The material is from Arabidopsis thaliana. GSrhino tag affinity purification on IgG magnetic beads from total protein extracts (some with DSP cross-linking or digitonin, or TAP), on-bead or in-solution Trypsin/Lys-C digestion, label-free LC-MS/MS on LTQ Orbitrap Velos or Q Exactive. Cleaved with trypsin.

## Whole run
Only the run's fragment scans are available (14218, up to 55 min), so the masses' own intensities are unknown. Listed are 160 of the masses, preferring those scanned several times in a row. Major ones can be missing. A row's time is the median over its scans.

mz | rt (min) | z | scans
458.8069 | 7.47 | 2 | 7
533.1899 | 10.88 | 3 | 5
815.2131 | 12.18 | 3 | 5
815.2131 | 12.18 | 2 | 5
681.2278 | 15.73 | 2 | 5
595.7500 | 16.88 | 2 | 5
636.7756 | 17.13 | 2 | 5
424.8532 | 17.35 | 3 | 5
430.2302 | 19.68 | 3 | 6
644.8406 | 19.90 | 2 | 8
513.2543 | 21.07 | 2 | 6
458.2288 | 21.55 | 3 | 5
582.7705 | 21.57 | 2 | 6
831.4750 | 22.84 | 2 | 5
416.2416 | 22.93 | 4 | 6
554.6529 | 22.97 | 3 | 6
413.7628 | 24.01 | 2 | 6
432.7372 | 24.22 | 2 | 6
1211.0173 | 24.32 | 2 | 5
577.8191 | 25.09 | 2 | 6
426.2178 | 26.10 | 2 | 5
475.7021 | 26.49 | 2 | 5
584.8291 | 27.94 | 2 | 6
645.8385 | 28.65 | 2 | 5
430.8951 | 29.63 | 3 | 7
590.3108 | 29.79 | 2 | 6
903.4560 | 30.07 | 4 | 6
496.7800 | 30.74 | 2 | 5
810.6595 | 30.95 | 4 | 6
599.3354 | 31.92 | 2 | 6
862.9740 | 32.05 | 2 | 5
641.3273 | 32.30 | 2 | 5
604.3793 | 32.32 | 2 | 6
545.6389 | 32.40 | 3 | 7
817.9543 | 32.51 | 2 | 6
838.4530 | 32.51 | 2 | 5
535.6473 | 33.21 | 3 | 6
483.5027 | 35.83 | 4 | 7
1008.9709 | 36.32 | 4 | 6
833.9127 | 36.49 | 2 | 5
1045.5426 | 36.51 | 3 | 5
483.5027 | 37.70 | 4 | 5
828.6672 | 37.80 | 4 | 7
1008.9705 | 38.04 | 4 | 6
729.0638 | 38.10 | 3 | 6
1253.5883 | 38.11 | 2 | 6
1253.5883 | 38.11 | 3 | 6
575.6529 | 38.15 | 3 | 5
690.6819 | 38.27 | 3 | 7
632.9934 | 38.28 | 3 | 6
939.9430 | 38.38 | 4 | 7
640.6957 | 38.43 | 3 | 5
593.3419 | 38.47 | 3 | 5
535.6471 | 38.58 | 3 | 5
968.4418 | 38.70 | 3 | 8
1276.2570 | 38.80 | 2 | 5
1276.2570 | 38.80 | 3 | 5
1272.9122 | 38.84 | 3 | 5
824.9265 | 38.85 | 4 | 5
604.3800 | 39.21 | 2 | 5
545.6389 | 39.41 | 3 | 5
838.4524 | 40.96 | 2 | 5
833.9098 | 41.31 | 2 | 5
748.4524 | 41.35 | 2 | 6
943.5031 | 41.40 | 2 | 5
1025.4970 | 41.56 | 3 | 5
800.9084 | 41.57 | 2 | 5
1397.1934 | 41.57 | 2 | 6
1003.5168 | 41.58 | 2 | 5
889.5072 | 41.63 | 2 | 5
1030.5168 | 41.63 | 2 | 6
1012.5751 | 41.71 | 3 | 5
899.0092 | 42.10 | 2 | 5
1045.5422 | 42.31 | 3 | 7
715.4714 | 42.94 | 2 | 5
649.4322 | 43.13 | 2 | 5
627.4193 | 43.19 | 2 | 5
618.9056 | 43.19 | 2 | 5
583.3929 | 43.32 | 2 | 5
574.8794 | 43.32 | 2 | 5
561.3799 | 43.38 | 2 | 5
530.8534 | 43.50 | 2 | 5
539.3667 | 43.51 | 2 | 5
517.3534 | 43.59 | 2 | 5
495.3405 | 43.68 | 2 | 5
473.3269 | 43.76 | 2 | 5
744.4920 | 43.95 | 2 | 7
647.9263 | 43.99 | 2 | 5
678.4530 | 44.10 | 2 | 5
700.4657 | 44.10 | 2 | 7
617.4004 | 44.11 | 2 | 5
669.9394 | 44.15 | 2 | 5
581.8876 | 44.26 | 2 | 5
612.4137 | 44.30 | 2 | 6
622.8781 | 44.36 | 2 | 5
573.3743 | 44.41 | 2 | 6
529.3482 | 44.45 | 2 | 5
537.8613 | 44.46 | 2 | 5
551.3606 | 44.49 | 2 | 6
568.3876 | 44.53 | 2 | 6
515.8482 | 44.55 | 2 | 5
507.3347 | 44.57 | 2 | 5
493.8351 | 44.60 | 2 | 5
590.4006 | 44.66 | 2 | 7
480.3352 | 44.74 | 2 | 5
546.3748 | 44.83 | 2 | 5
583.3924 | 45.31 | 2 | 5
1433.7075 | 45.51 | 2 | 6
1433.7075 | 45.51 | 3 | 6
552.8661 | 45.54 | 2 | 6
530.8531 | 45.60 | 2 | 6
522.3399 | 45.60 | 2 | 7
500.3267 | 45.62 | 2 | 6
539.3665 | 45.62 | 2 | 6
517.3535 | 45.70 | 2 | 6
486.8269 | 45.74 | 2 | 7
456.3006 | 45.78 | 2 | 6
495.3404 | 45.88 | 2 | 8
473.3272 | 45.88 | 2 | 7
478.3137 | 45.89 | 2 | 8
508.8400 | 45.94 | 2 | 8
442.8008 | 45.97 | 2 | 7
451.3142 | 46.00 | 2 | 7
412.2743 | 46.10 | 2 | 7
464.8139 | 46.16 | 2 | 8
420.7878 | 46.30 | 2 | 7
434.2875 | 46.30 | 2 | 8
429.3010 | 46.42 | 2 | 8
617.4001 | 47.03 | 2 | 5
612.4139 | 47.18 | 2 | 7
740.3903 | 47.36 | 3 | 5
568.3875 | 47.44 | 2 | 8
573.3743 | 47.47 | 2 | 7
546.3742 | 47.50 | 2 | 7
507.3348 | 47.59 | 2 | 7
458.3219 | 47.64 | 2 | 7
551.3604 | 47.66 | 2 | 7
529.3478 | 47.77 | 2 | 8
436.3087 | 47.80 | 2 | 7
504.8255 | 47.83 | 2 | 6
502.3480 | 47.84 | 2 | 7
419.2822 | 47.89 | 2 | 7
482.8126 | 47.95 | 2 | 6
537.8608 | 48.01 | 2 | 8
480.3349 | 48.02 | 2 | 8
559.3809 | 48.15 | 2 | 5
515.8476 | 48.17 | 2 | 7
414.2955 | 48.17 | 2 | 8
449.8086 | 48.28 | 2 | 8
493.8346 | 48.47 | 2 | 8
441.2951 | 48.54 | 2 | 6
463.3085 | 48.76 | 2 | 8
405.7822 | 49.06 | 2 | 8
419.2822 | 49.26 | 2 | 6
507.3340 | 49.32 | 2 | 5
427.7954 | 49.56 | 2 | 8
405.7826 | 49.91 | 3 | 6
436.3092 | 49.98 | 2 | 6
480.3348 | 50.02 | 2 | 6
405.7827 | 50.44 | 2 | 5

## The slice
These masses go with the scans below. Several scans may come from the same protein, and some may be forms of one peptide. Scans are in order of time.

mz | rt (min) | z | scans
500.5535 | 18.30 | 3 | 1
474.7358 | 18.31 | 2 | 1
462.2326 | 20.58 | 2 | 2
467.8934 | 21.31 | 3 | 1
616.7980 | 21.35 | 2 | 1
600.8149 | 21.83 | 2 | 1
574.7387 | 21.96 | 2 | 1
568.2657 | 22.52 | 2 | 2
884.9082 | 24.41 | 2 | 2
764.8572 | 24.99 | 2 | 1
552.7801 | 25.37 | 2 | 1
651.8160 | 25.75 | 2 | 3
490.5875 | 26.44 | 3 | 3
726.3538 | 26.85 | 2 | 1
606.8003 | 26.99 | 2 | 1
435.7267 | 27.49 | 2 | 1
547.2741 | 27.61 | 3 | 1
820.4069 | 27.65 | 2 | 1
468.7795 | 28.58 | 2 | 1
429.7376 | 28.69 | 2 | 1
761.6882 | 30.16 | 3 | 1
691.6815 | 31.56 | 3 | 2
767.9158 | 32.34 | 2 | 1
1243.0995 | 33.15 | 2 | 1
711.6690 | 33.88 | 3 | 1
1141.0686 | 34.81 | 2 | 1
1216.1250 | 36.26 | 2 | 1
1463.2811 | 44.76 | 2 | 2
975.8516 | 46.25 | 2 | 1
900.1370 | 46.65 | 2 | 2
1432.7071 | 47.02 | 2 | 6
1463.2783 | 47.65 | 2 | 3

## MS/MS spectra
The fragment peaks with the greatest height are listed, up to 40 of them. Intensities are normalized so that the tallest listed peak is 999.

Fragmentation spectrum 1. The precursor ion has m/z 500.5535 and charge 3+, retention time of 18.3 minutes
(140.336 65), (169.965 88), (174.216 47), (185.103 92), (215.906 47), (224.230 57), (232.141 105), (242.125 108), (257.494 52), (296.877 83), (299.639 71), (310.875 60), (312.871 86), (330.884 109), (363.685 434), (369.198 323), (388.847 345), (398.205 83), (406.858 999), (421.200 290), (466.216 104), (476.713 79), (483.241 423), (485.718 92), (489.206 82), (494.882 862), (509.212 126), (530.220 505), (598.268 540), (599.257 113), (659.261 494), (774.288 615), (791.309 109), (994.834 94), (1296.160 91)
Best hit: REEDEDKDNHGR - confident, 99%
From: Ubiquitin carboxyl-terminal hydrolase 26 (AT9943_LOCUS13164, A0A7G2ESJ4)
Peaks accounted for:
m/z 232.141: y2
m/z 369.198: y3
m/z 185.103: y3^2
m/z 483.241: y4
m/z 242.125: y4^2
m/z 598.268: y5
m/z 299.639: y5^2
m/z 363.685: y6^2
m/z 421.200: y7^2
m/z 485.718: y8^2
m/z 530.220: b4
m/z 659.261: b5
m/z 774.288: b6
m/z 509.212: b8^2
m/z 466.216: y4-NH3
m/z 476.713: y8-H2O^2
m/z 494.882: precursor-NH3^3

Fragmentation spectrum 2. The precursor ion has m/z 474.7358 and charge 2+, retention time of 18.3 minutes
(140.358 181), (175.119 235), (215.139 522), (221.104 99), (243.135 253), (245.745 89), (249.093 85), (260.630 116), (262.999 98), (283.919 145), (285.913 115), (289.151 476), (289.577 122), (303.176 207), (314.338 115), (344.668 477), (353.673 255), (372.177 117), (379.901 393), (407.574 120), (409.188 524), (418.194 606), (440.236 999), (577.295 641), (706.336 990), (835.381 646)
Best hit: IEEHHQR - confident, 99%
From: hypothetical protein (AT9943_LOCUS7035, A0A7G2E9Y2)
Peaks accounted for:
m/z 175.119: y1
m/z 303.176: y2
m/z 440.236: y3
m/z 577.295: y4
m/z 289.151: y4^2
m/z 706.336: y5
m/z 353.673: y5^2
m/z 835.381: y6
m/z 418.194: y6^2
m/z 243.135: b2
m/z 372.177: b3
m/z 344.668: y5-H2O^2
m/z 409.188: y6-H2O^2
m/z 215.139: a2

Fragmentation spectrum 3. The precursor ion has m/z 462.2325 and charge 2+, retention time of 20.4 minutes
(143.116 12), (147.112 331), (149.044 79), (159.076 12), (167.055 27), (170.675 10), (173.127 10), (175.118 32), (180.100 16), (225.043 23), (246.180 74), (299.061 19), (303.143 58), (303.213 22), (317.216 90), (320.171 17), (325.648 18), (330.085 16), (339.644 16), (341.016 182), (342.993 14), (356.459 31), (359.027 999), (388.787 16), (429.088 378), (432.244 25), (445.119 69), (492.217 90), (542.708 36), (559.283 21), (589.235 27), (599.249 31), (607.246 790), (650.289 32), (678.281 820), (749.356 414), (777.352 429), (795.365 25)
Best hit: YRGDDAVK - confident, 99%
From: Ubiquitin carboxyl-terminal hydrolase 26 (AT9943_LOCUS13164, A0A7G2ESJ4)
Peaks accounted for:
m/z 147.112: y1
m/z 246.180: y2
m/z 317.216: y3
m/z 432.244: y4
m/z 320.171: b2
m/z 492.217: b4
m/z 607.246: b5
m/z 678.281: b6
m/z 339.644: b6^2
m/z 777.352: b7
m/z 303.143: b2-NH3
m/z 589.235: b5-H2O
m/z 650.289: a6
m/z 749.356: a7

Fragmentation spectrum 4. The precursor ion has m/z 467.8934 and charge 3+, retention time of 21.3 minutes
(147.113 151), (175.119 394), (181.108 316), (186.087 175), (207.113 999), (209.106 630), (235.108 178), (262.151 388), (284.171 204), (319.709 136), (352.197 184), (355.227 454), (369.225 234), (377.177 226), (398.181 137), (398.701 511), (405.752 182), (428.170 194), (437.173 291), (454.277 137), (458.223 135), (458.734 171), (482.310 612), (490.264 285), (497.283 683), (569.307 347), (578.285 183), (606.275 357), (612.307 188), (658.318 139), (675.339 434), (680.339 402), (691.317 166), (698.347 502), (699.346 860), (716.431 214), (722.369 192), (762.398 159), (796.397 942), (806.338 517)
Best hit: HAPYHPSDQPPR - confident, 99%
From: Protein EMSY-LIKE 4 (EML4, Q08A72)
Peaks accounted for:
m/z 175.119: y1
m/z 369.225: y3
m/z 497.283: y4
m/z 612.307: y5
m/z 699.346: y6
m/z 796.397: y7
m/z 398.701: y7^2
m/z 209.106: b2
m/z 606.275: b5
m/z 352.197: y3-NH3
m/z 458.223: y8-H2O^2
m/z 181.108: a2
m/z 578.285: a5
m/z 398.181: int PYH

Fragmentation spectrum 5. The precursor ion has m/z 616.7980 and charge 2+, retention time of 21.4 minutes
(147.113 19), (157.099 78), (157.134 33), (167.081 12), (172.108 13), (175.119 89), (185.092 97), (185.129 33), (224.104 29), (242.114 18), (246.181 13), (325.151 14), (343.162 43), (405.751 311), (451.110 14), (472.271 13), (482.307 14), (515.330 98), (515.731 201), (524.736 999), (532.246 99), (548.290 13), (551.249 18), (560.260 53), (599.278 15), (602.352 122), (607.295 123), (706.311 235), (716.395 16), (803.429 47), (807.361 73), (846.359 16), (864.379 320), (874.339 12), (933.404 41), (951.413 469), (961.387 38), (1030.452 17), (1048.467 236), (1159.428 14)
Best hit: LAPSGTSSGANDR - confident, 99%
From: Transcription initiation factor TFIID subunit 15b (TAF15B, Q94KD0)
Peaks accounted for:
m/z 175.119: y1
m/z 532.246: y5
m/z 706.311: y7
m/z 807.361: y8
m/z 864.379: y9
m/z 951.413: y10
m/z 1048.467: y11
m/z 524.736: y11^2
m/z 560.260: y12^2
m/z 185.129: b2
m/z 933.404: y10-H2O
m/z 1030.452: y11-H2O
m/z 515.731: y11-H2O^2
m/z 551.249: y12-H2O^2
m/z 157.134: a2
m/z 157.099: int PS-CO
m/z 167.081: int PS-H2O
m/z 185.092: int PS
m/z 224.104: int PSG-H2O
m/z 242.114: int PSG
m/z 343.162: int PSGT

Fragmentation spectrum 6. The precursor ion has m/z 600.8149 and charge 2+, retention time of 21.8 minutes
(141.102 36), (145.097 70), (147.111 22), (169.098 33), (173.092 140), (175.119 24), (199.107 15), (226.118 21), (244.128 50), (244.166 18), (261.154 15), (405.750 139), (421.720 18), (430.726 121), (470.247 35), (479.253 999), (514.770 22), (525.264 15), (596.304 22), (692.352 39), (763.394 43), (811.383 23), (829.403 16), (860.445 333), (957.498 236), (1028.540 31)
Best hit: TAAPPASTAATNK - confident, 99%
From: Vacuolar protein sorting-associated protein 2 homolog 2 (VPS2.2, Q0WTY4)
Peaks accounted for:
m/z 147.111: y1
m/z 261.154: y2
m/z 692.352: y7
m/z 763.394: y8
m/z 860.445: y9
m/z 430.726: y9^2
m/z 957.498: y10
m/z 479.253: y10^2
m/z 1028.540: y11
m/z 514.770: y11^2
m/z 173.092: b2
m/z 244.128: b3
m/z 596.304: b7
m/z 421.720: y9-H2O^2
m/z 470.247: y10-H2O^2
m/z 226.118: b3-H2O
m/z 145.097: a2
m/z 141.102: int AP-CO
m/z 169.098: int AP
m/z 525.264: int PPASTA

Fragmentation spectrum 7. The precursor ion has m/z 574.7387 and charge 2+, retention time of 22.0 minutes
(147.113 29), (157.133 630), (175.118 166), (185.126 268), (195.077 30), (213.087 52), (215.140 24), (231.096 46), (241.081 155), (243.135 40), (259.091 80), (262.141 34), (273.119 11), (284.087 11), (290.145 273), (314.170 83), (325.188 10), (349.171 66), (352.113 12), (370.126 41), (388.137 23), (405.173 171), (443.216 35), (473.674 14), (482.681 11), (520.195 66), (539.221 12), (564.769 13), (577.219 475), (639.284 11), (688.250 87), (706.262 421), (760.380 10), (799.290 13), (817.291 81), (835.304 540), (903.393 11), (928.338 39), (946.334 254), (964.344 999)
Best hit: AIEEEGDDDR - confident, 99%
From: Ubiquitin carboxyl-terminal hydrolase 26 (AT9943_LOCUS13164, A0A7G2ESJ4)
Peaks accounted for:
m/z 175.118: y1
m/z 290.145: y2
m/z 405.173: y3
m/z 520.195: y4
m/z 577.219: y5
m/z 706.262: y6
m/z 835.304: y7
m/z 964.344: y8
m/z 482.681: y8^2
m/z 539.221: y9^2
m/z 185.126: b2
m/z 314.170: b3
m/z 443.216: b4
m/z 273.119: y2-NH3
m/z 688.250: y6-H2O
m/z 817.291: y7-H2O
m/z 946.334: y8-H2O
m/z 473.674: y8-H2O^2
m/z 157.133: a2
m/z 215.140: int IE-CO
m/z 231.096: int EE-CO
m/z 241.081: int EE-H2O
m/z 243.135: int IE
m/z 259.091: int EE

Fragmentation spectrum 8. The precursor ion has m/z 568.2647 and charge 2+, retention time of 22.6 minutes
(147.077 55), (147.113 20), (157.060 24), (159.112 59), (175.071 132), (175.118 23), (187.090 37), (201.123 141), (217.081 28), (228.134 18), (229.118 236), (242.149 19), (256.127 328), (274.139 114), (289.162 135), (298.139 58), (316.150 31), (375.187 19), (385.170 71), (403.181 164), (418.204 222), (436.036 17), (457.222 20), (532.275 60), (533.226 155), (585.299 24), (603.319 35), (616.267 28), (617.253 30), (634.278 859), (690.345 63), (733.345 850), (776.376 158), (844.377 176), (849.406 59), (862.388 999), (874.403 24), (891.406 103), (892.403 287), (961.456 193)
Best hit: SSVEVTDENR - confident, 99%
From: FAM10 family protein At4g22670 (At4g22670, Q93YR3)
Peaks accounted for:
m/z 175.118: y1
m/z 289.162: y2
m/z 418.204: y3
m/z 533.226: y4
m/z 634.278: y5
m/z 733.345: y6
m/z 862.388: y7
m/z 961.456: y8
m/z 175.071: b2
m/z 274.139: b3
m/z 403.181: b4
m/z 616.267: y5-H2O
m/z 617.253: y5-NH3
m/z 844.377: y7-H2O
m/z 157.060: b2-H2O
m/z 256.127: b3-H2O
m/z 385.170: b4-H2O
m/z 147.077: a2
m/z 375.187: a4
m/z 201.123: int VT
m/z 217.081: int TD
m/z 229.118: int VE
m/z 298.139: int SVE-H2O
m/z 316.150: int SVE

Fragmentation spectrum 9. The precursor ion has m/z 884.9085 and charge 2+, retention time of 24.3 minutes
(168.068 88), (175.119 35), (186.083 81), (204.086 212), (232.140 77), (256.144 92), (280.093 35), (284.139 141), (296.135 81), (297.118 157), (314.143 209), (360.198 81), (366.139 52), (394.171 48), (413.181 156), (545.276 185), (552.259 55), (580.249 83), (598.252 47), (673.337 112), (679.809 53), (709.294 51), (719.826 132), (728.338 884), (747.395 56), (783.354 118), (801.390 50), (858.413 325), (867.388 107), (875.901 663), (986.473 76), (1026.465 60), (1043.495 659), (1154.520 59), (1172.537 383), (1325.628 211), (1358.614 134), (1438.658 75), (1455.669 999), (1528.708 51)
Best hit: QGQPWEGQGQQGQQGR - confident, 99%
From: 12S seed storage protein CRC (CRC, Q96318)
Peaks accounted for:
m/z 175.119: y1
m/z 232.140: y2
m/z 360.198: y3
m/z 545.276: y5
m/z 673.337: y6
m/z 801.390: y7
m/z 858.413: y8
m/z 986.473: y9
m/z 1043.495: y10
m/z 1172.537: y11
m/z 1358.614: y12
m/z 679.809: y12^2
m/z 1455.669: y13
m/z 728.338: y13^2
m/z 314.143: b3
m/z 1026.465: y10-NH3
m/z 1154.520: y11-H2O
m/z 719.826: y13-NH3^2
m/z 296.135: b3-H2O
m/z 297.118: b3-NH3
m/z 394.171: b4-NH3
m/z 580.249: b5-NH3
m/z 709.294: b6-NH3
m/z 875.901: precursor-H2O^2
m/z 256.144: int PW-CO
m/z 284.139: int PW
m/z 413.181: int PWE

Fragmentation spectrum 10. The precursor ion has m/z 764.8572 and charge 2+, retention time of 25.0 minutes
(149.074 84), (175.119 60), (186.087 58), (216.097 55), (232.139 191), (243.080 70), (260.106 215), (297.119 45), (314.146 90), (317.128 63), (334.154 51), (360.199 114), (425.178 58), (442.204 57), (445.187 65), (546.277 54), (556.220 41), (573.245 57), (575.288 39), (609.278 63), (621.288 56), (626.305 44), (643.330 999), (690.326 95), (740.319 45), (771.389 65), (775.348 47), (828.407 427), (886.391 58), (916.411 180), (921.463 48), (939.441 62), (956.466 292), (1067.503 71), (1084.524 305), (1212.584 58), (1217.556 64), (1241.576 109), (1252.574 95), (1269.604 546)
Best hit: MQGQQQGQPWQGR - confident, 99%
From: 12S seed storage protein CRC (CRC, Q96318)
Peaks accounted for:
m/z 175.119: y1
m/z 232.139: y2
m/z 360.199: y3
m/z 546.277: y4
m/z 643.330: y5
m/z 771.389: y6
m/z 828.407: y7
m/z 956.466: y8
m/z 1084.524: y9
m/z 1212.584: y10
m/z 1269.604: y11
m/z 260.106: b2
m/z 317.128: b3
m/z 445.187: b4
m/z 573.245: b5
m/z 886.391: b8
m/z 626.305: y5-NH3
m/z 939.441: y8-NH3
m/z 1067.503: y9-NH3
m/z 1252.574: y11-NH3
m/z 243.080: b2-NH3
m/z 556.220: b5-NH3
m/z 740.319: b7-H2O
m/z 186.087: int QG
m/z 314.146: int QGQ
m/z 442.204: int QGQQ

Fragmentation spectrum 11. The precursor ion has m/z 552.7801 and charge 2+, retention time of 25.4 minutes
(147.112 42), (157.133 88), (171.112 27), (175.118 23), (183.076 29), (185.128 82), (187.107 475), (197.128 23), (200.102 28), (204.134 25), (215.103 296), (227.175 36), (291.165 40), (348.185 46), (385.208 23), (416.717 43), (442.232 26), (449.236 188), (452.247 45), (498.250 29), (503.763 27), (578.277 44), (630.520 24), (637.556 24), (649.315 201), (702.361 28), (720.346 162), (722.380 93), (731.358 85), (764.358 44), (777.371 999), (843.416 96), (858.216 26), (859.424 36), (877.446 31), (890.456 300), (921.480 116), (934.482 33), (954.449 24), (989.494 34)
Best hit: DVIGAAETGSGK - confident, 99%
From: DEAD-box ATP-dependent RNA helicase 13 (RH13, Q93Y39)
Peaks accounted for:
m/z 147.112: y1
m/z 204.134: y2
m/z 291.165: y3
m/z 348.185: y4
m/z 449.236: y5
m/z 578.277: y6
m/z 649.315: y7
m/z 720.346: y8
m/z 777.371: y9
m/z 890.456: y10
m/z 215.103: b2
m/z 385.208: b4
m/z 187.107: a2
m/z 171.112: int IG
m/z 200.102: int GAA

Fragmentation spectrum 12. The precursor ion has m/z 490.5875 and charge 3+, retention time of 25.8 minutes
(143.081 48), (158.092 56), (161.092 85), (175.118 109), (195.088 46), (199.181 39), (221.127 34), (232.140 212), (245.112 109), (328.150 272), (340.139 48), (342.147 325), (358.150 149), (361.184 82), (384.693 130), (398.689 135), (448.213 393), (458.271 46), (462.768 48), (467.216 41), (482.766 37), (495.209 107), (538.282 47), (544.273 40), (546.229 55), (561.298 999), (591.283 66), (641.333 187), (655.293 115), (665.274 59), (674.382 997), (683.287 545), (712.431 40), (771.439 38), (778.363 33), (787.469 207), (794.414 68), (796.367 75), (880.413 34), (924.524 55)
Best hit: STHGYHIILSEGR - confident, 99%
From: Peptidyl-prolyl cis-trans isomerase (At1g26550, A0A178WE75)
Peaks accounted for:
m/z 175.118: y1
m/z 232.140: y2
m/z 361.184: y3
m/z 448.213: y4
m/z 561.298: y5
m/z 674.382: y6
m/z 787.469: y7
m/z 924.524: y8
m/z 462.768: y8^2
m/z 641.333: y11^2
m/z 546.229: b5
m/z 683.287: b6
m/z 342.147: b6^2
m/z 796.367: b7
m/z 398.689: b7^2
m/z 158.092: y1-NH3
m/z 544.273: y5-NH3
m/z 665.274: b6-H2O
m/z 778.363: b7-H2O
m/z 161.092: a2
m/z 655.293: a6
m/z 195.088: int HG
m/z 358.150: int HGY
m/z 495.209: int HGYH

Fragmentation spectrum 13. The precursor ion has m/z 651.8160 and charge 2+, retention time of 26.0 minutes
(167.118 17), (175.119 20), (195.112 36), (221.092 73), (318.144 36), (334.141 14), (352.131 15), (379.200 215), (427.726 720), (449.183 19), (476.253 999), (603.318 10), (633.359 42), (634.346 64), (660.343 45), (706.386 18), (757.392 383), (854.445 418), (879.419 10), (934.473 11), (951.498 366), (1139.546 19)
Best hit: no reliable match

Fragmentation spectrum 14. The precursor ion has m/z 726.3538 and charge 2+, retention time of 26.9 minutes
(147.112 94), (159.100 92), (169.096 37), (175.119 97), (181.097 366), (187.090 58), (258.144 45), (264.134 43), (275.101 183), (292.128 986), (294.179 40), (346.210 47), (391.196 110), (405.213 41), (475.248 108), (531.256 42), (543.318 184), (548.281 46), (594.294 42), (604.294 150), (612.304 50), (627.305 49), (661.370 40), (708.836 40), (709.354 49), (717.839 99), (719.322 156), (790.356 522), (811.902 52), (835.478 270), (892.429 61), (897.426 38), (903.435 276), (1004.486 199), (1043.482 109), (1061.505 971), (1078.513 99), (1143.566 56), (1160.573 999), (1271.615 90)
Best hit: YQVGTIADEEQAK - confident, 99%
From: Eukaryotic translation initiation factor 4G (EIF4G, Q76E23)
Peaks accounted for:
m/z 147.112: y1
m/z 346.210: y3
m/z 475.248: y4
m/z 604.294: y5
m/z 719.322: y6
m/z 790.356: y7
m/z 903.435: y8
m/z 1004.486: y9
m/z 1061.505: y10
m/z 531.256: y10^2
m/z 1160.573: y11
m/z 292.128: b2
m/z 391.196: b3
m/z 1043.482: y10-H2O
m/z 1143.566: y11-NH3
m/z 1271.615: y12-NH3
m/z 275.101: b2-NH3
m/z 264.134: a2
m/z 717.839: precursor-NH3^2
m/z 258.144: int VGT

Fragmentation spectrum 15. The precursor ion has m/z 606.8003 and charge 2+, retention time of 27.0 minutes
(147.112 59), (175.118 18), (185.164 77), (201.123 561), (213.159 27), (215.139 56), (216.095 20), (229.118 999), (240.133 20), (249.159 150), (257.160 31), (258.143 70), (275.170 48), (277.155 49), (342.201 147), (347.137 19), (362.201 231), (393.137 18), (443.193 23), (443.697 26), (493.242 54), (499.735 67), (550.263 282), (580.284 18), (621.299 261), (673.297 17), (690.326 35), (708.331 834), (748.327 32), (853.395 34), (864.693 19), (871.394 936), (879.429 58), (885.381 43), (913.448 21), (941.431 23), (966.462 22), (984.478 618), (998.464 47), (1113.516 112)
Best hit: no confident match

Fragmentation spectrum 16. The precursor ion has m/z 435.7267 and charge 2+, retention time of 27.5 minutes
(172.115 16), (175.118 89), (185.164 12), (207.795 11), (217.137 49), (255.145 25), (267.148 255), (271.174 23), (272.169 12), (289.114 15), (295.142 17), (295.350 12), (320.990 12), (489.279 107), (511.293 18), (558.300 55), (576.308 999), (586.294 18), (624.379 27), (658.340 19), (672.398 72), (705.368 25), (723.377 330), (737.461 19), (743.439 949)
Best hit: FFSSNIR - confident, 98%
From: La-related protein 1A (LARP1A, Q940X9)
Peaks accounted for:
m/z 175.118: y1
m/z 489.279: y4
m/z 576.308: y5
m/z 723.377: y6
m/z 295.142: b2
m/z 271.174: y2-NH3
m/z 558.300: y5-H2O
m/z 705.368: y6-H2O
m/z 267.148: a2
m/z 289.114: int SSN

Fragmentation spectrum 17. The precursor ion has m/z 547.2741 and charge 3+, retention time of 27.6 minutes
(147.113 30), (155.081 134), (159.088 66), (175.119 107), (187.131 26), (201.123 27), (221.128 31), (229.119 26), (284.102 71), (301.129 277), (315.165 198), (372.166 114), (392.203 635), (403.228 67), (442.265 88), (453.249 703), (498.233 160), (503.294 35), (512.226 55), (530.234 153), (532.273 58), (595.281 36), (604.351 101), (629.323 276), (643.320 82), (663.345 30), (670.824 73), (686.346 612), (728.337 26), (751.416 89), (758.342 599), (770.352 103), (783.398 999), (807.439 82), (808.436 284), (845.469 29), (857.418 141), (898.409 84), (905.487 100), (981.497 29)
Best hit: YHASAIDVPGPEVER - confident, 99%
From: Bifunctional nitrilase/nitrile hydratase NIT4 (NIT4, P46011)
Peaks accounted for:
m/z 175.119: y1
m/z 403.228: y3
m/z 532.273: y4
m/z 629.323: y5
m/z 315.165: y5^2
m/z 686.346: y6
m/z 783.398: y7
m/z 392.203: y7^2
m/z 301.129: b2
m/z 372.166: b3
m/z 530.234: b5
m/z 643.320: b6
m/z 758.342: b7
m/z 857.418: b8
m/z 512.226: b5-H2O
m/z 155.081: int PG
m/z 201.123: int ID-CO
m/z 229.119: int ID

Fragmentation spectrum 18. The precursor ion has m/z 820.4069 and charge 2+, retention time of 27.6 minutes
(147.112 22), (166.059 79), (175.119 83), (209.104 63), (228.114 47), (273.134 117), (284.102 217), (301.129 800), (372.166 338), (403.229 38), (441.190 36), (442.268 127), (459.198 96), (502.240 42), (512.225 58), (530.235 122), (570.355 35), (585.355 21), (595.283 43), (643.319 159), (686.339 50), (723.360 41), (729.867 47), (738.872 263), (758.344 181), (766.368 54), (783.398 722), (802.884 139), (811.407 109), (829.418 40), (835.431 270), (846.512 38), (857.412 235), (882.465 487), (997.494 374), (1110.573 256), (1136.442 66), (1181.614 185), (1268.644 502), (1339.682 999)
Same neutral mass as scan 17, in a different charge state and at about the same time. The peaks in common include scan 17's b5, b6, b7, b8, y1, y3, y6 and y7.
Best hit: YHASAIDVPGPEVER - confident, 99%
From: Bifunctional nitrilase/nitrile hydratase NIT4 (NIT4, P46011)
Peaks accounted for:
m/z 175.119: y1
m/z 403.229: y3
m/z 686.339: y6
m/z 783.398: y7
m/z 882.465: y8
m/z 997.494: y9
m/z 1110.573: y10
m/z 1181.614: y11
m/z 1268.644: y12
m/z 1339.682: y13
m/z 738.872: y14^2
m/z 301.129: b2
m/z 372.166: b3
m/z 459.198: b4
m/z 530.235: b5
m/z 643.319: b6
m/z 758.344: b7
m/z 857.412: b8
m/z 766.368: y7-NH3
m/z 729.867: y14-H2O^2
m/z 441.190: b4-H2O
m/z 512.225: b5-H2O
m/z 273.134: a2
m/z 502.240: a5
m/z 829.418: a8
m/z 811.407: precursor-H2O^2
m/z 209.104: int HA

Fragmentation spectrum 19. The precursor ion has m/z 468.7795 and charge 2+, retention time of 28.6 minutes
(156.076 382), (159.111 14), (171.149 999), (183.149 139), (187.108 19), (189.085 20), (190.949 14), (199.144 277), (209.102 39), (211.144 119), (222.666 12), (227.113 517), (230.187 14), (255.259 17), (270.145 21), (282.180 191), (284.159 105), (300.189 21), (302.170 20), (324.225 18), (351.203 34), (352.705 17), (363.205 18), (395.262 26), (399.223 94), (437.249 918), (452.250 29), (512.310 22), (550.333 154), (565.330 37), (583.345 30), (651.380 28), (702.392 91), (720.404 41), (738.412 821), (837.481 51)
Best hit: not identified

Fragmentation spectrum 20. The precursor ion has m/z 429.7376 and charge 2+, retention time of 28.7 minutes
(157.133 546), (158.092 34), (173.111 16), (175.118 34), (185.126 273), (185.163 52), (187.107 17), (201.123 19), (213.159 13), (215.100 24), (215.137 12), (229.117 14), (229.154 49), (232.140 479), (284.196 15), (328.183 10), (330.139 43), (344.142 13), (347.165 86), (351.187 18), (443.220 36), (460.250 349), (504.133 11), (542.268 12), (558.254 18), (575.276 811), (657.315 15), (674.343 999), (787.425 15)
Best hit: ALVDLDGR - confident, 99%
From: DNA-damage-repair/toleration protein 111 (DRT111, P42698)
Peaks accounted for:
m/z 175.118: y1
m/z 232.140: y2
m/z 347.165: y3
m/z 460.250: y4
m/z 575.276: y5
m/z 674.343: y6
m/z 787.425: y7
m/z 185.126: b2
m/z 284.196: b3
m/z 158.092: y1-NH3
m/z 330.139: y3-NH3
m/z 443.220: y4-NH3
m/z 558.254: y5-NH3
m/z 657.315: y6-NH3
m/z 157.133: a2
m/z 185.163: int LV-CO
m/z 187.107: int VD-CO
m/z 201.123: int DL-CO
m/z 213.159: int LV
m/z 215.100: int VD
m/z 229.117: int DL
m/z 328.183: int LVD
m/z 344.142: int DLD

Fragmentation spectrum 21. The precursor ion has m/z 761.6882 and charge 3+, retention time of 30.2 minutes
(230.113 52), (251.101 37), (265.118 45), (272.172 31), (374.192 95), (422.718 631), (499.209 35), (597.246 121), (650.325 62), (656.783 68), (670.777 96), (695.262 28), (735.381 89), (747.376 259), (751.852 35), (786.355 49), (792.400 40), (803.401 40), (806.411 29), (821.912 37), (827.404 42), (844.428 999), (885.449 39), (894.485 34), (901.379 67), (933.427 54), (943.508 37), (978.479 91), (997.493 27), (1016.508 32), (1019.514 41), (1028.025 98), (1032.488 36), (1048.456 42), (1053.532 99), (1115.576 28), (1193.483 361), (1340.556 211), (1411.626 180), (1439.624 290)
Best hit: YEDMRPGSAADFVPPSYQPR - fairly confident, 90%
From: T23E23.10 (Q9LRA0)
Peaks accounted for:
m/z 272.172: y2
m/z 650.325: y5
m/z 747.376: y6
m/z 374.192: y6^2
m/z 844.428: y7
m/z 422.718: y7^2
m/z 943.508: y8
m/z 1193.483: b11
m/z 597.246: b11^2
m/z 1340.556: b12
m/z 670.777: b12^2
m/z 1439.624: b13
m/z 827.404: y7-NH3
m/z 265.118: a2
m/z 1411.626: a13
m/z 230.113: int SAA
m/z 251.101: int SY
m/z 499.209: int PGSAAD

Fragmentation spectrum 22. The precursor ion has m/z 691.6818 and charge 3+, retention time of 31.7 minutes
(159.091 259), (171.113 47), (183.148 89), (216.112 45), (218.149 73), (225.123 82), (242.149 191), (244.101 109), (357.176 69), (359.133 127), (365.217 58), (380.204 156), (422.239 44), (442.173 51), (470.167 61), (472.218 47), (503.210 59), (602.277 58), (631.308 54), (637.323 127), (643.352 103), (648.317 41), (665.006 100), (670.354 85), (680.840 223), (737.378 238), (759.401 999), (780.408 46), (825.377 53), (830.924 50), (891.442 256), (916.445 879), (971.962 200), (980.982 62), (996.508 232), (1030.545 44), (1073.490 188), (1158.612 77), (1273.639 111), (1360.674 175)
Best hit: LQDGWLSN(deam)GDKVPPAEFAK - confident, 99%
From: Peptidyl-prolyl cis-trans isomerase (At1g26550, A0A178WE75)
Peaks accounted for:
m/z 218.149: y2
m/z 365.217: y3
m/z 759.401: y7
m/z 380.204: y7^2
m/z 1158.612: y11
m/z 1273.639: y12
m/z 637.323: y12^2
m/z 1360.674: y13
m/z 680.840: y13^2
m/z 737.378: y14^2
m/z 916.445: y17^2
m/z 242.149: b2
m/z 357.176: b3
m/z 971.962: y18-NH3^2
m/z 225.123: b2-NH3
m/z 359.133: int DGW
m/z 472.218: int DGWL
m/z 159.091: imm. W

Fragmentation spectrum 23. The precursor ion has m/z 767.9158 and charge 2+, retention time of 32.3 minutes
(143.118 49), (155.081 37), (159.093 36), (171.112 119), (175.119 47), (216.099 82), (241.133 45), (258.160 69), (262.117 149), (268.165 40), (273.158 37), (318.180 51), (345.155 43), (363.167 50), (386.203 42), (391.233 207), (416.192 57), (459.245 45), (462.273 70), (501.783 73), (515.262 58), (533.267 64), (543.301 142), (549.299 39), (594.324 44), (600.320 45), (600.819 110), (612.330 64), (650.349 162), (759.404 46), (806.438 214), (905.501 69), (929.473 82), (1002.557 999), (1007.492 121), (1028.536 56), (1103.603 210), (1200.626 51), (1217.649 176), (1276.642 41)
Best hit: VAFNTPVGVTSAPFK - confident, 99%
From: Peptidyl-prolyl cis-trans isomerase (At1g26550, A0A178WE75)
Peaks accounted for:
m/z 391.233: y3
m/z 462.273: y4
m/z 549.299: y5
m/z 650.349: y6
m/z 806.438: y8
m/z 905.501: y9
m/z 1002.557: y10
m/z 501.783: y10^2
m/z 1103.603: y11
m/z 1217.649: y12
m/z 171.112: b2
m/z 318.180: b3
m/z 533.267: b5
m/z 543.301: y11-H2O^2
m/z 1200.626: y12-NH3
m/z 600.320: y12-H2O^2
m/z 600.819: y12-NH3^2
m/z 515.262: b5-H2O
m/z 143.118: a2
m/z 759.404: precursor-NH3^2
m/z 216.099: int NT
m/z 262.117: int FN
m/z 345.155: int FNT-H2O
m/z 363.167: int FNT

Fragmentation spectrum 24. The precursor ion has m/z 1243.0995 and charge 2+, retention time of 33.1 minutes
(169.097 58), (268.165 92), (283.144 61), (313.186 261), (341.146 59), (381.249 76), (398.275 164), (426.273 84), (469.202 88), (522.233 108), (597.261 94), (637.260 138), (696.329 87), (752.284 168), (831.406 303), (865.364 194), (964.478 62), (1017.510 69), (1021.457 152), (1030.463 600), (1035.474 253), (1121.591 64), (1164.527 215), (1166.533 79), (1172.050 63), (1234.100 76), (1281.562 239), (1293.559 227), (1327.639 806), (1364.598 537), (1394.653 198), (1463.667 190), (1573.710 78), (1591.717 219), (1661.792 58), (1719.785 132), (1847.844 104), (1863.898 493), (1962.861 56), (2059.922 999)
Best hit: AALGLPDQQQVAEEGIIDDESMR - confident, 99%
From: Ubiquitin carboxyl-terminal hydrolase 26 (AT9943_LOCUS13164, A0A7G2ESJ4)
Peaks accounted for:
m/z 522.233: y4
m/z 637.260: y5
m/z 752.284: y6
m/z 865.364: y7
m/z 1035.474: y9
m/z 1164.527: y10
m/z 1293.559: y11
m/z 1364.598: y12
m/z 1463.667: y13
m/z 1591.717: y14
m/z 1719.785: y15
m/z 1847.844: y16
m/z 1962.861: y17
m/z 2059.922: y18
m/z 1030.463: y18^2
m/z 1172.050: y21^2
m/z 313.186: b4
m/z 426.273: b5
m/z 1121.591: b11
m/z 1573.710: y14-H2O
m/z 1021.457: y18-H2O^2
m/z 398.275: a5
m/z 1234.100: precursor-H2O^2
m/z 268.165: int GLP
m/z 341.146: int PDQ
m/z 381.249: int LGLP
m/z 469.202: int PDQQ
m/z 597.261: int PDQQQ
m/z 696.329: int PDQQQV

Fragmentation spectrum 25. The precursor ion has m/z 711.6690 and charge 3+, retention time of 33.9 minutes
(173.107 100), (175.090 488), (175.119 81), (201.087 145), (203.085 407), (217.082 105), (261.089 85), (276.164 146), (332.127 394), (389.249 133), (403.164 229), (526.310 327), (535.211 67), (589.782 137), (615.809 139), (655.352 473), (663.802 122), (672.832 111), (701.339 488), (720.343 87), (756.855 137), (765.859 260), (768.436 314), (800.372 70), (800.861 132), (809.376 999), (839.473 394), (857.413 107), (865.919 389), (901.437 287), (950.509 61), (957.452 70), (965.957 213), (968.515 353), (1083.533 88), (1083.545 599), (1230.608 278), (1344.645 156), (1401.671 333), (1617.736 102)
Best hit: AMEALSEGNFDEAIEHLTR - confident, 99%
From: FAM10 family protein At4g22670 (At4g22670, Q93YR3)
Peaks accounted for:
m/z 175.119: y1
m/z 276.164: y2
m/z 389.249: y3
m/z 526.310: y4
m/z 655.352: y5
m/z 768.436: y6
m/z 839.473: y7
m/z 968.515: y8
m/z 1083.545: y9
m/z 1230.608: y10
m/z 615.809: y10^2
m/z 1344.645: y11
m/z 672.832: y11^2
m/z 1401.671: y12
m/z 701.339: y12^2
m/z 765.859: y13^2
m/z 1617.736: y14
m/z 809.376: y14^2
m/z 865.919: y15^2
m/z 901.437: y16^2
m/z 965.957: y17^2
m/z 203.085: b2
m/z 332.127: b3
m/z 403.164: b4
m/z 950.509: y8-H2O
m/z 756.855: y13-H2O^2
m/z 800.372: y14-H2O^2
m/z 800.861: y14-NH3^2
m/z 857.413: y15-NH3^2
m/z 957.452: y17-NH3^2
m/z 175.090: a2
m/z 201.087: int EA
m/z 217.082: int SE
m/z 261.089: int ME

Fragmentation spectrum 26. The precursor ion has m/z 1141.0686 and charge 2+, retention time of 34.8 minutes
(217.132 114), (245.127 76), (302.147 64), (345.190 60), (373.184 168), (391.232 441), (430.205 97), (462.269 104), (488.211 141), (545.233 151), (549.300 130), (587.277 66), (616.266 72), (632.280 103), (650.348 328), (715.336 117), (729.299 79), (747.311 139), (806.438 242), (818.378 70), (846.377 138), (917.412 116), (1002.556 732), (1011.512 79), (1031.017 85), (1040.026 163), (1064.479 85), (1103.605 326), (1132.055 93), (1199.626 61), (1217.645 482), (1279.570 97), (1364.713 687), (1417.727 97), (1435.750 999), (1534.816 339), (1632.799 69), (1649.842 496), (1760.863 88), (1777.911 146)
Against scan 23, this peptide measures about 746.31 Da heavier. Shared peaks include that scan's y3, y4, y5, y6, y8, y10, y11 and y12. Moved by the same mass: scan 23's b2 to 917.412 (b9 here), b3 to 1064.479 (b10 here), b5 to 1279.570 (b12 here).
Best hit: MAGPFQDVAFNTPVGVTSAPFK - confident, 99%
From: Peptidyl-prolyl cis-trans isomerase (At1g26550, A0A178WE75)
Peaks accounted for:
m/z 391.232: y3
m/z 462.269: y4
m/z 549.300: y5
m/z 650.348: y6
m/z 806.438: y8
m/z 1002.556: y10
m/z 1103.605: y11
m/z 1217.645: y12
m/z 1364.713: y13
m/z 1435.750: y14
m/z 1534.816: y15
m/z 1649.842: y16
m/z 1777.911: y17
m/z 1011.512: y19^2
m/z 1040.026: y20^2
m/z 632.280: b6
m/z 747.311: b7
m/z 846.377: b8
m/z 917.412: b9
m/z 1064.479: b10
m/z 1279.570: b12
m/z 1199.626: y12-H2O
m/z 1417.727: y14-H2O
m/z 1760.863: y17-NH3
m/z 1031.017: y20-H2O^2
m/z 729.299: b7-H2O
m/z 818.378: a8
m/z 1132.055: precursor-H2O^2
m/z 217.132: int PF-CO
m/z 245.127: int PF
m/z 302.147: int GPF
m/z 373.184: int PFQ
m/z 430.205: int GPFQ
m/z 488.211: int PFQD
m/z 587.277: int PFQDV

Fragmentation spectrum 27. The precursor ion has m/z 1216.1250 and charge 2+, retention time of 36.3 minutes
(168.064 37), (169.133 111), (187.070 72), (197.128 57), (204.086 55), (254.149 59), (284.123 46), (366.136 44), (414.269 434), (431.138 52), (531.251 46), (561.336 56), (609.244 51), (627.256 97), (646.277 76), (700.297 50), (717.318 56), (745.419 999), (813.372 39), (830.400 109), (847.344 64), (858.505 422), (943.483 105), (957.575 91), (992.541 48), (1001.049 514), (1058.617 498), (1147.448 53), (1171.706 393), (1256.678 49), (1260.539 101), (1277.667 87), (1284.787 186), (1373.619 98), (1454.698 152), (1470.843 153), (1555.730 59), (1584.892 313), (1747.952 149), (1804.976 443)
Best hit: EDGEPVGYNDALITVLPSFPGIK - confident, 99%
From: Is a member of the PF|00364 Biotin-requiring enzymes family (BLP1, Q8VZ68)
Peaks accounted for:
m/z 414.269: y4
m/z 561.336: y5
m/z 745.419: y7
m/z 858.505: y8
m/z 957.575: y9
m/z 1058.617: y10
m/z 1171.706: y11
m/z 1284.787: y12
m/z 1470.843: y14
m/z 1584.892: y15
m/z 1747.952: y16
m/z 1804.976: y17
m/z 1001.049: y19^2
m/z 431.138: b4
m/z 627.256: b6
m/z 847.344: b8
m/z 1147.448: b11
m/z 1260.539: b12
m/z 1373.619: b13
m/z 992.541: y19-NH3^2
m/z 609.244: b6-H2O
m/z 1555.730: b15-H2O
m/z 169.133: int PV-CO
m/z 187.070: int GE
m/z 197.128: int PV
m/z 254.149: int PVG
m/z 284.123: int GEP
m/z 531.251: int PVGYN
m/z 646.277: int PVGYND

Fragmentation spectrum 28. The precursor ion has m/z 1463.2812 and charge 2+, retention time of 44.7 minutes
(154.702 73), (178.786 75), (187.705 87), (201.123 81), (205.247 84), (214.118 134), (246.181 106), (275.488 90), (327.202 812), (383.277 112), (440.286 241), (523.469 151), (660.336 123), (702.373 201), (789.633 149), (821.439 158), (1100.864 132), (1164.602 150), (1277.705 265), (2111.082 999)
Best hit: NVLIFDLGGGTFDVSLLTIEEGIFEVK - fairly confident, 90%
From: Heat shock 70 kDa protein 1 (HSP70-1, P22953) (or a close relative)
Peaks accounted for:
m/z 246.181: y2
m/z 821.439: y7
m/z 1164.602: y10
m/z 1277.705: y11
m/z 2111.082: y20
m/z 214.118: b2
m/z 327.202: b3
m/z 440.286: b4
m/z 201.123: int SL

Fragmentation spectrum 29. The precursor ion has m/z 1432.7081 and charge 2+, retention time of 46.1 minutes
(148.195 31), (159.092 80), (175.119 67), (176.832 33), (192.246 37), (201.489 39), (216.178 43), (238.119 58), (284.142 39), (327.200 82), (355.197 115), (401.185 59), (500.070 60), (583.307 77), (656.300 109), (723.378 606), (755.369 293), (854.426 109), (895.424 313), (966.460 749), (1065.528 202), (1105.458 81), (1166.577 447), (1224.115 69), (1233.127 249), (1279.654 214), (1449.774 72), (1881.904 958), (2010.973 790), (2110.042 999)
Best hit: unknown

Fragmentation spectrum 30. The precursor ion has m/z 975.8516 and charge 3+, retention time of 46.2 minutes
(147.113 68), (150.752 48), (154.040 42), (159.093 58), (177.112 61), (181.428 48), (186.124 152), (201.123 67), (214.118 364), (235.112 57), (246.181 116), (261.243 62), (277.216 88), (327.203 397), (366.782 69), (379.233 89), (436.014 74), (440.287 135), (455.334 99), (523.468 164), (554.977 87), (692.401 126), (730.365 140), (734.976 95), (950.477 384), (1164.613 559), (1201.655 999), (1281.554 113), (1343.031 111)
The same neutral mass as scan 28, at another charge, but 2 min later. The peaks in common include that scan's b2, b3, b4, y2 and y10.
Best hit: NVLIFDLGGGTFDVSLLTIEEGIFEVK - fairly confident, 90%
From: Heat shock 70 kDa protein 1 (HSP70-1, P22953) (or a close relative)
Peaks accounted for:
m/z 147.113: y1
m/z 246.181: y2
m/z 692.401: y6
m/z 950.477: y8
m/z 1164.613: y10
m/z 214.118: b2
m/z 327.203: b3
m/z 440.287: b4
m/z 186.124: a2
m/z 201.123: int SL

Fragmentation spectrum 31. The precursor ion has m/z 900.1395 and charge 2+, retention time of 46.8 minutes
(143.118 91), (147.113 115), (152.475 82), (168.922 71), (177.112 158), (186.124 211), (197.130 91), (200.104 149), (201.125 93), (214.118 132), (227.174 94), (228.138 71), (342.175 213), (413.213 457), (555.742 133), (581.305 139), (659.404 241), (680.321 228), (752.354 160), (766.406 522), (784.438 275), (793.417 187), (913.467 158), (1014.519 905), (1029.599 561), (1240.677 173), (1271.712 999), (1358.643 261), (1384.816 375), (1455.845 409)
Best hit: no confident match

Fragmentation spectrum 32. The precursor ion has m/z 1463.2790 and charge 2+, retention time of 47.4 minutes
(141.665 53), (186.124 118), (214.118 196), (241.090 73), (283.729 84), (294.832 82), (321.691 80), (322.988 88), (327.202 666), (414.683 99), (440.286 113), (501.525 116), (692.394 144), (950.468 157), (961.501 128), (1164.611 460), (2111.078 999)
The same precursor as scan 28, but 3 min later. Shared peaks include scan 28's b2, b3, b4, y10 and y20.
Best hit: NVLIFDLGGGTFDVSLLTIEEGIFEVK - fairly confident, 90%
From: Heat shock 70 kDa protein 1 (HSP70-1, P22953) (or a close relative)
Peaks accounted for:
m/z 692.394: y6
m/z 1164.611: y10
m/z 2111.078: y20
m/z 214.118: b2
m/z 327.202: b3
m/z 440.286: b4
m/z 961.501: y17-H2O^2
m/z 186.124: a2

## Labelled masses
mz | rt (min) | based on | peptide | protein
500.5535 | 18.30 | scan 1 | REEDEDKDNHGR | Ubiquitin carboxyl-terminal hydrolase 26 (A0A7G2ESJ4)
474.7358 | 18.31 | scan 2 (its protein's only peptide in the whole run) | IEEHHQR | hypothetical protein (A0A7G2E9Y2) (rests on one peptide)
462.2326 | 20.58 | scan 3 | YRGDDAVK | Ubiquitin carboxyl-terminal hydrolase 26 (A0A7G2ESJ4)
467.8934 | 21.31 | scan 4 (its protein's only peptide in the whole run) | HAPYHPSDQPPR | EML4 (rests on one peptide)
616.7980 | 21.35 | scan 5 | LAPSGTSSGANDR | TAF15B
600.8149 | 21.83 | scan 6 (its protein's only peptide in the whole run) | TAAPPASTAATNK | VPS2.2 (rests on one peptide)
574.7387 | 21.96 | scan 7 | AIEEEGDDDR | Ubiquitin carboxyl-terminal hydrolase 26 (A0A7G2ESJ4)
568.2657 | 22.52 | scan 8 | SSVEVTDENR | At4g22670
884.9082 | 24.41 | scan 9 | QGQPWEGQGQQGQQGR | CRC
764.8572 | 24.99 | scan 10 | MQGQQQGQPWQGR | CRC
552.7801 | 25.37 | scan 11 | DVIGAAETGSGK | RH13
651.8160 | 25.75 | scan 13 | unknown | -
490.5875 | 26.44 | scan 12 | STHGYHIILSEGR | Peptidyl-prolyl cis-trans isomerase (A0A178WE75)
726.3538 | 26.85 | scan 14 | YQVGTIADEEQAK | EIF4G
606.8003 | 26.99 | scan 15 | unknown | -
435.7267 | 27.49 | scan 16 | FFSSNIR | LARP1A
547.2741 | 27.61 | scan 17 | YHASAIDVPGPEVER | NIT4
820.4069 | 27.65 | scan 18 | YHASAIDVPGPEVER | NIT4
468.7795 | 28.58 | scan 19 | unknown | -
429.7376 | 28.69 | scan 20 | ALVDLDGR | DRT111
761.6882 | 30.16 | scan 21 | YEDMRPGSAADFVPPSYQPR | T23E23.10 (Q9LRA0)
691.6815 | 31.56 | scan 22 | LQDGWLSN(deam)GDKVPPAEFAK | Peptidyl-prolyl cis-trans isomerase (A0A178WE75)
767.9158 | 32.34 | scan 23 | VAFNTPVGVTSAPFK | Peptidyl-prolyl cis-trans isomerase (A0A178WE75)
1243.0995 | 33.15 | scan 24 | AALGLPDQQQVAEEGIIDDESMR | Ubiquitin carboxyl-terminal hydrolase 26 (A0A7G2ESJ4)
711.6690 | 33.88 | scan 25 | AMEALSEGNFDEAIEHLTR | At4g22670
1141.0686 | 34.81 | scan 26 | MAGPFQDVAFNTPVGVTSAPFK | Peptidyl-prolyl cis-trans isomerase (A0A178WE75)
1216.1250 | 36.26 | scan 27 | EDGEPVGYNDALITVLPSFPGIK | BLP1
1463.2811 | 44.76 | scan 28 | NVLIFDLGGGTFDVSLLTIEEGIFEVK | HSP70-1 (or a close relative)
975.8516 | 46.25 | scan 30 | NVLIFDLGGGTFDVSLLTIEEGIFEVK | HSP70-1 (or a close relative)
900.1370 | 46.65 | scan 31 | unknown | -
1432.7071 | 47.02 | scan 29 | unknown | -
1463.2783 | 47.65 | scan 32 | NVLIFDLGGGTFDVSLLTIEEGIFEVK | HSP70-1 (or a close relative)

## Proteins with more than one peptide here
- Scans 1, 3, 7 and 24: 4 peptides of Ubiquitin carboxyl-terminal hydrolase 26 (AT9943_LOCUS13164, A0A7G2ESJ4). These scans cover residues 135-157, 462-473, 476-483 and 499-508 of its 1658 residues.
- Scans 8 and 25: 2 peptides of FAM10 family protein At4g22670 (At4g22670, Q93YR3). These scans cover residues 111-120 and 130-148 of its 441 residues.
- Scans 9 and 10: 2 peptides of 12S seed storage protein CRC (CRC, Q96318). These scans cover residues 123-135 and 139-154 of its 524 residues.
- Scans 12, 22, 23 and 26: 4 peptides of Peptidyl-prolyl cis-trans isomerase (At1g26550, A0A178WE75). These scans cover residues 63-81 and 106-140 of its 142 residues.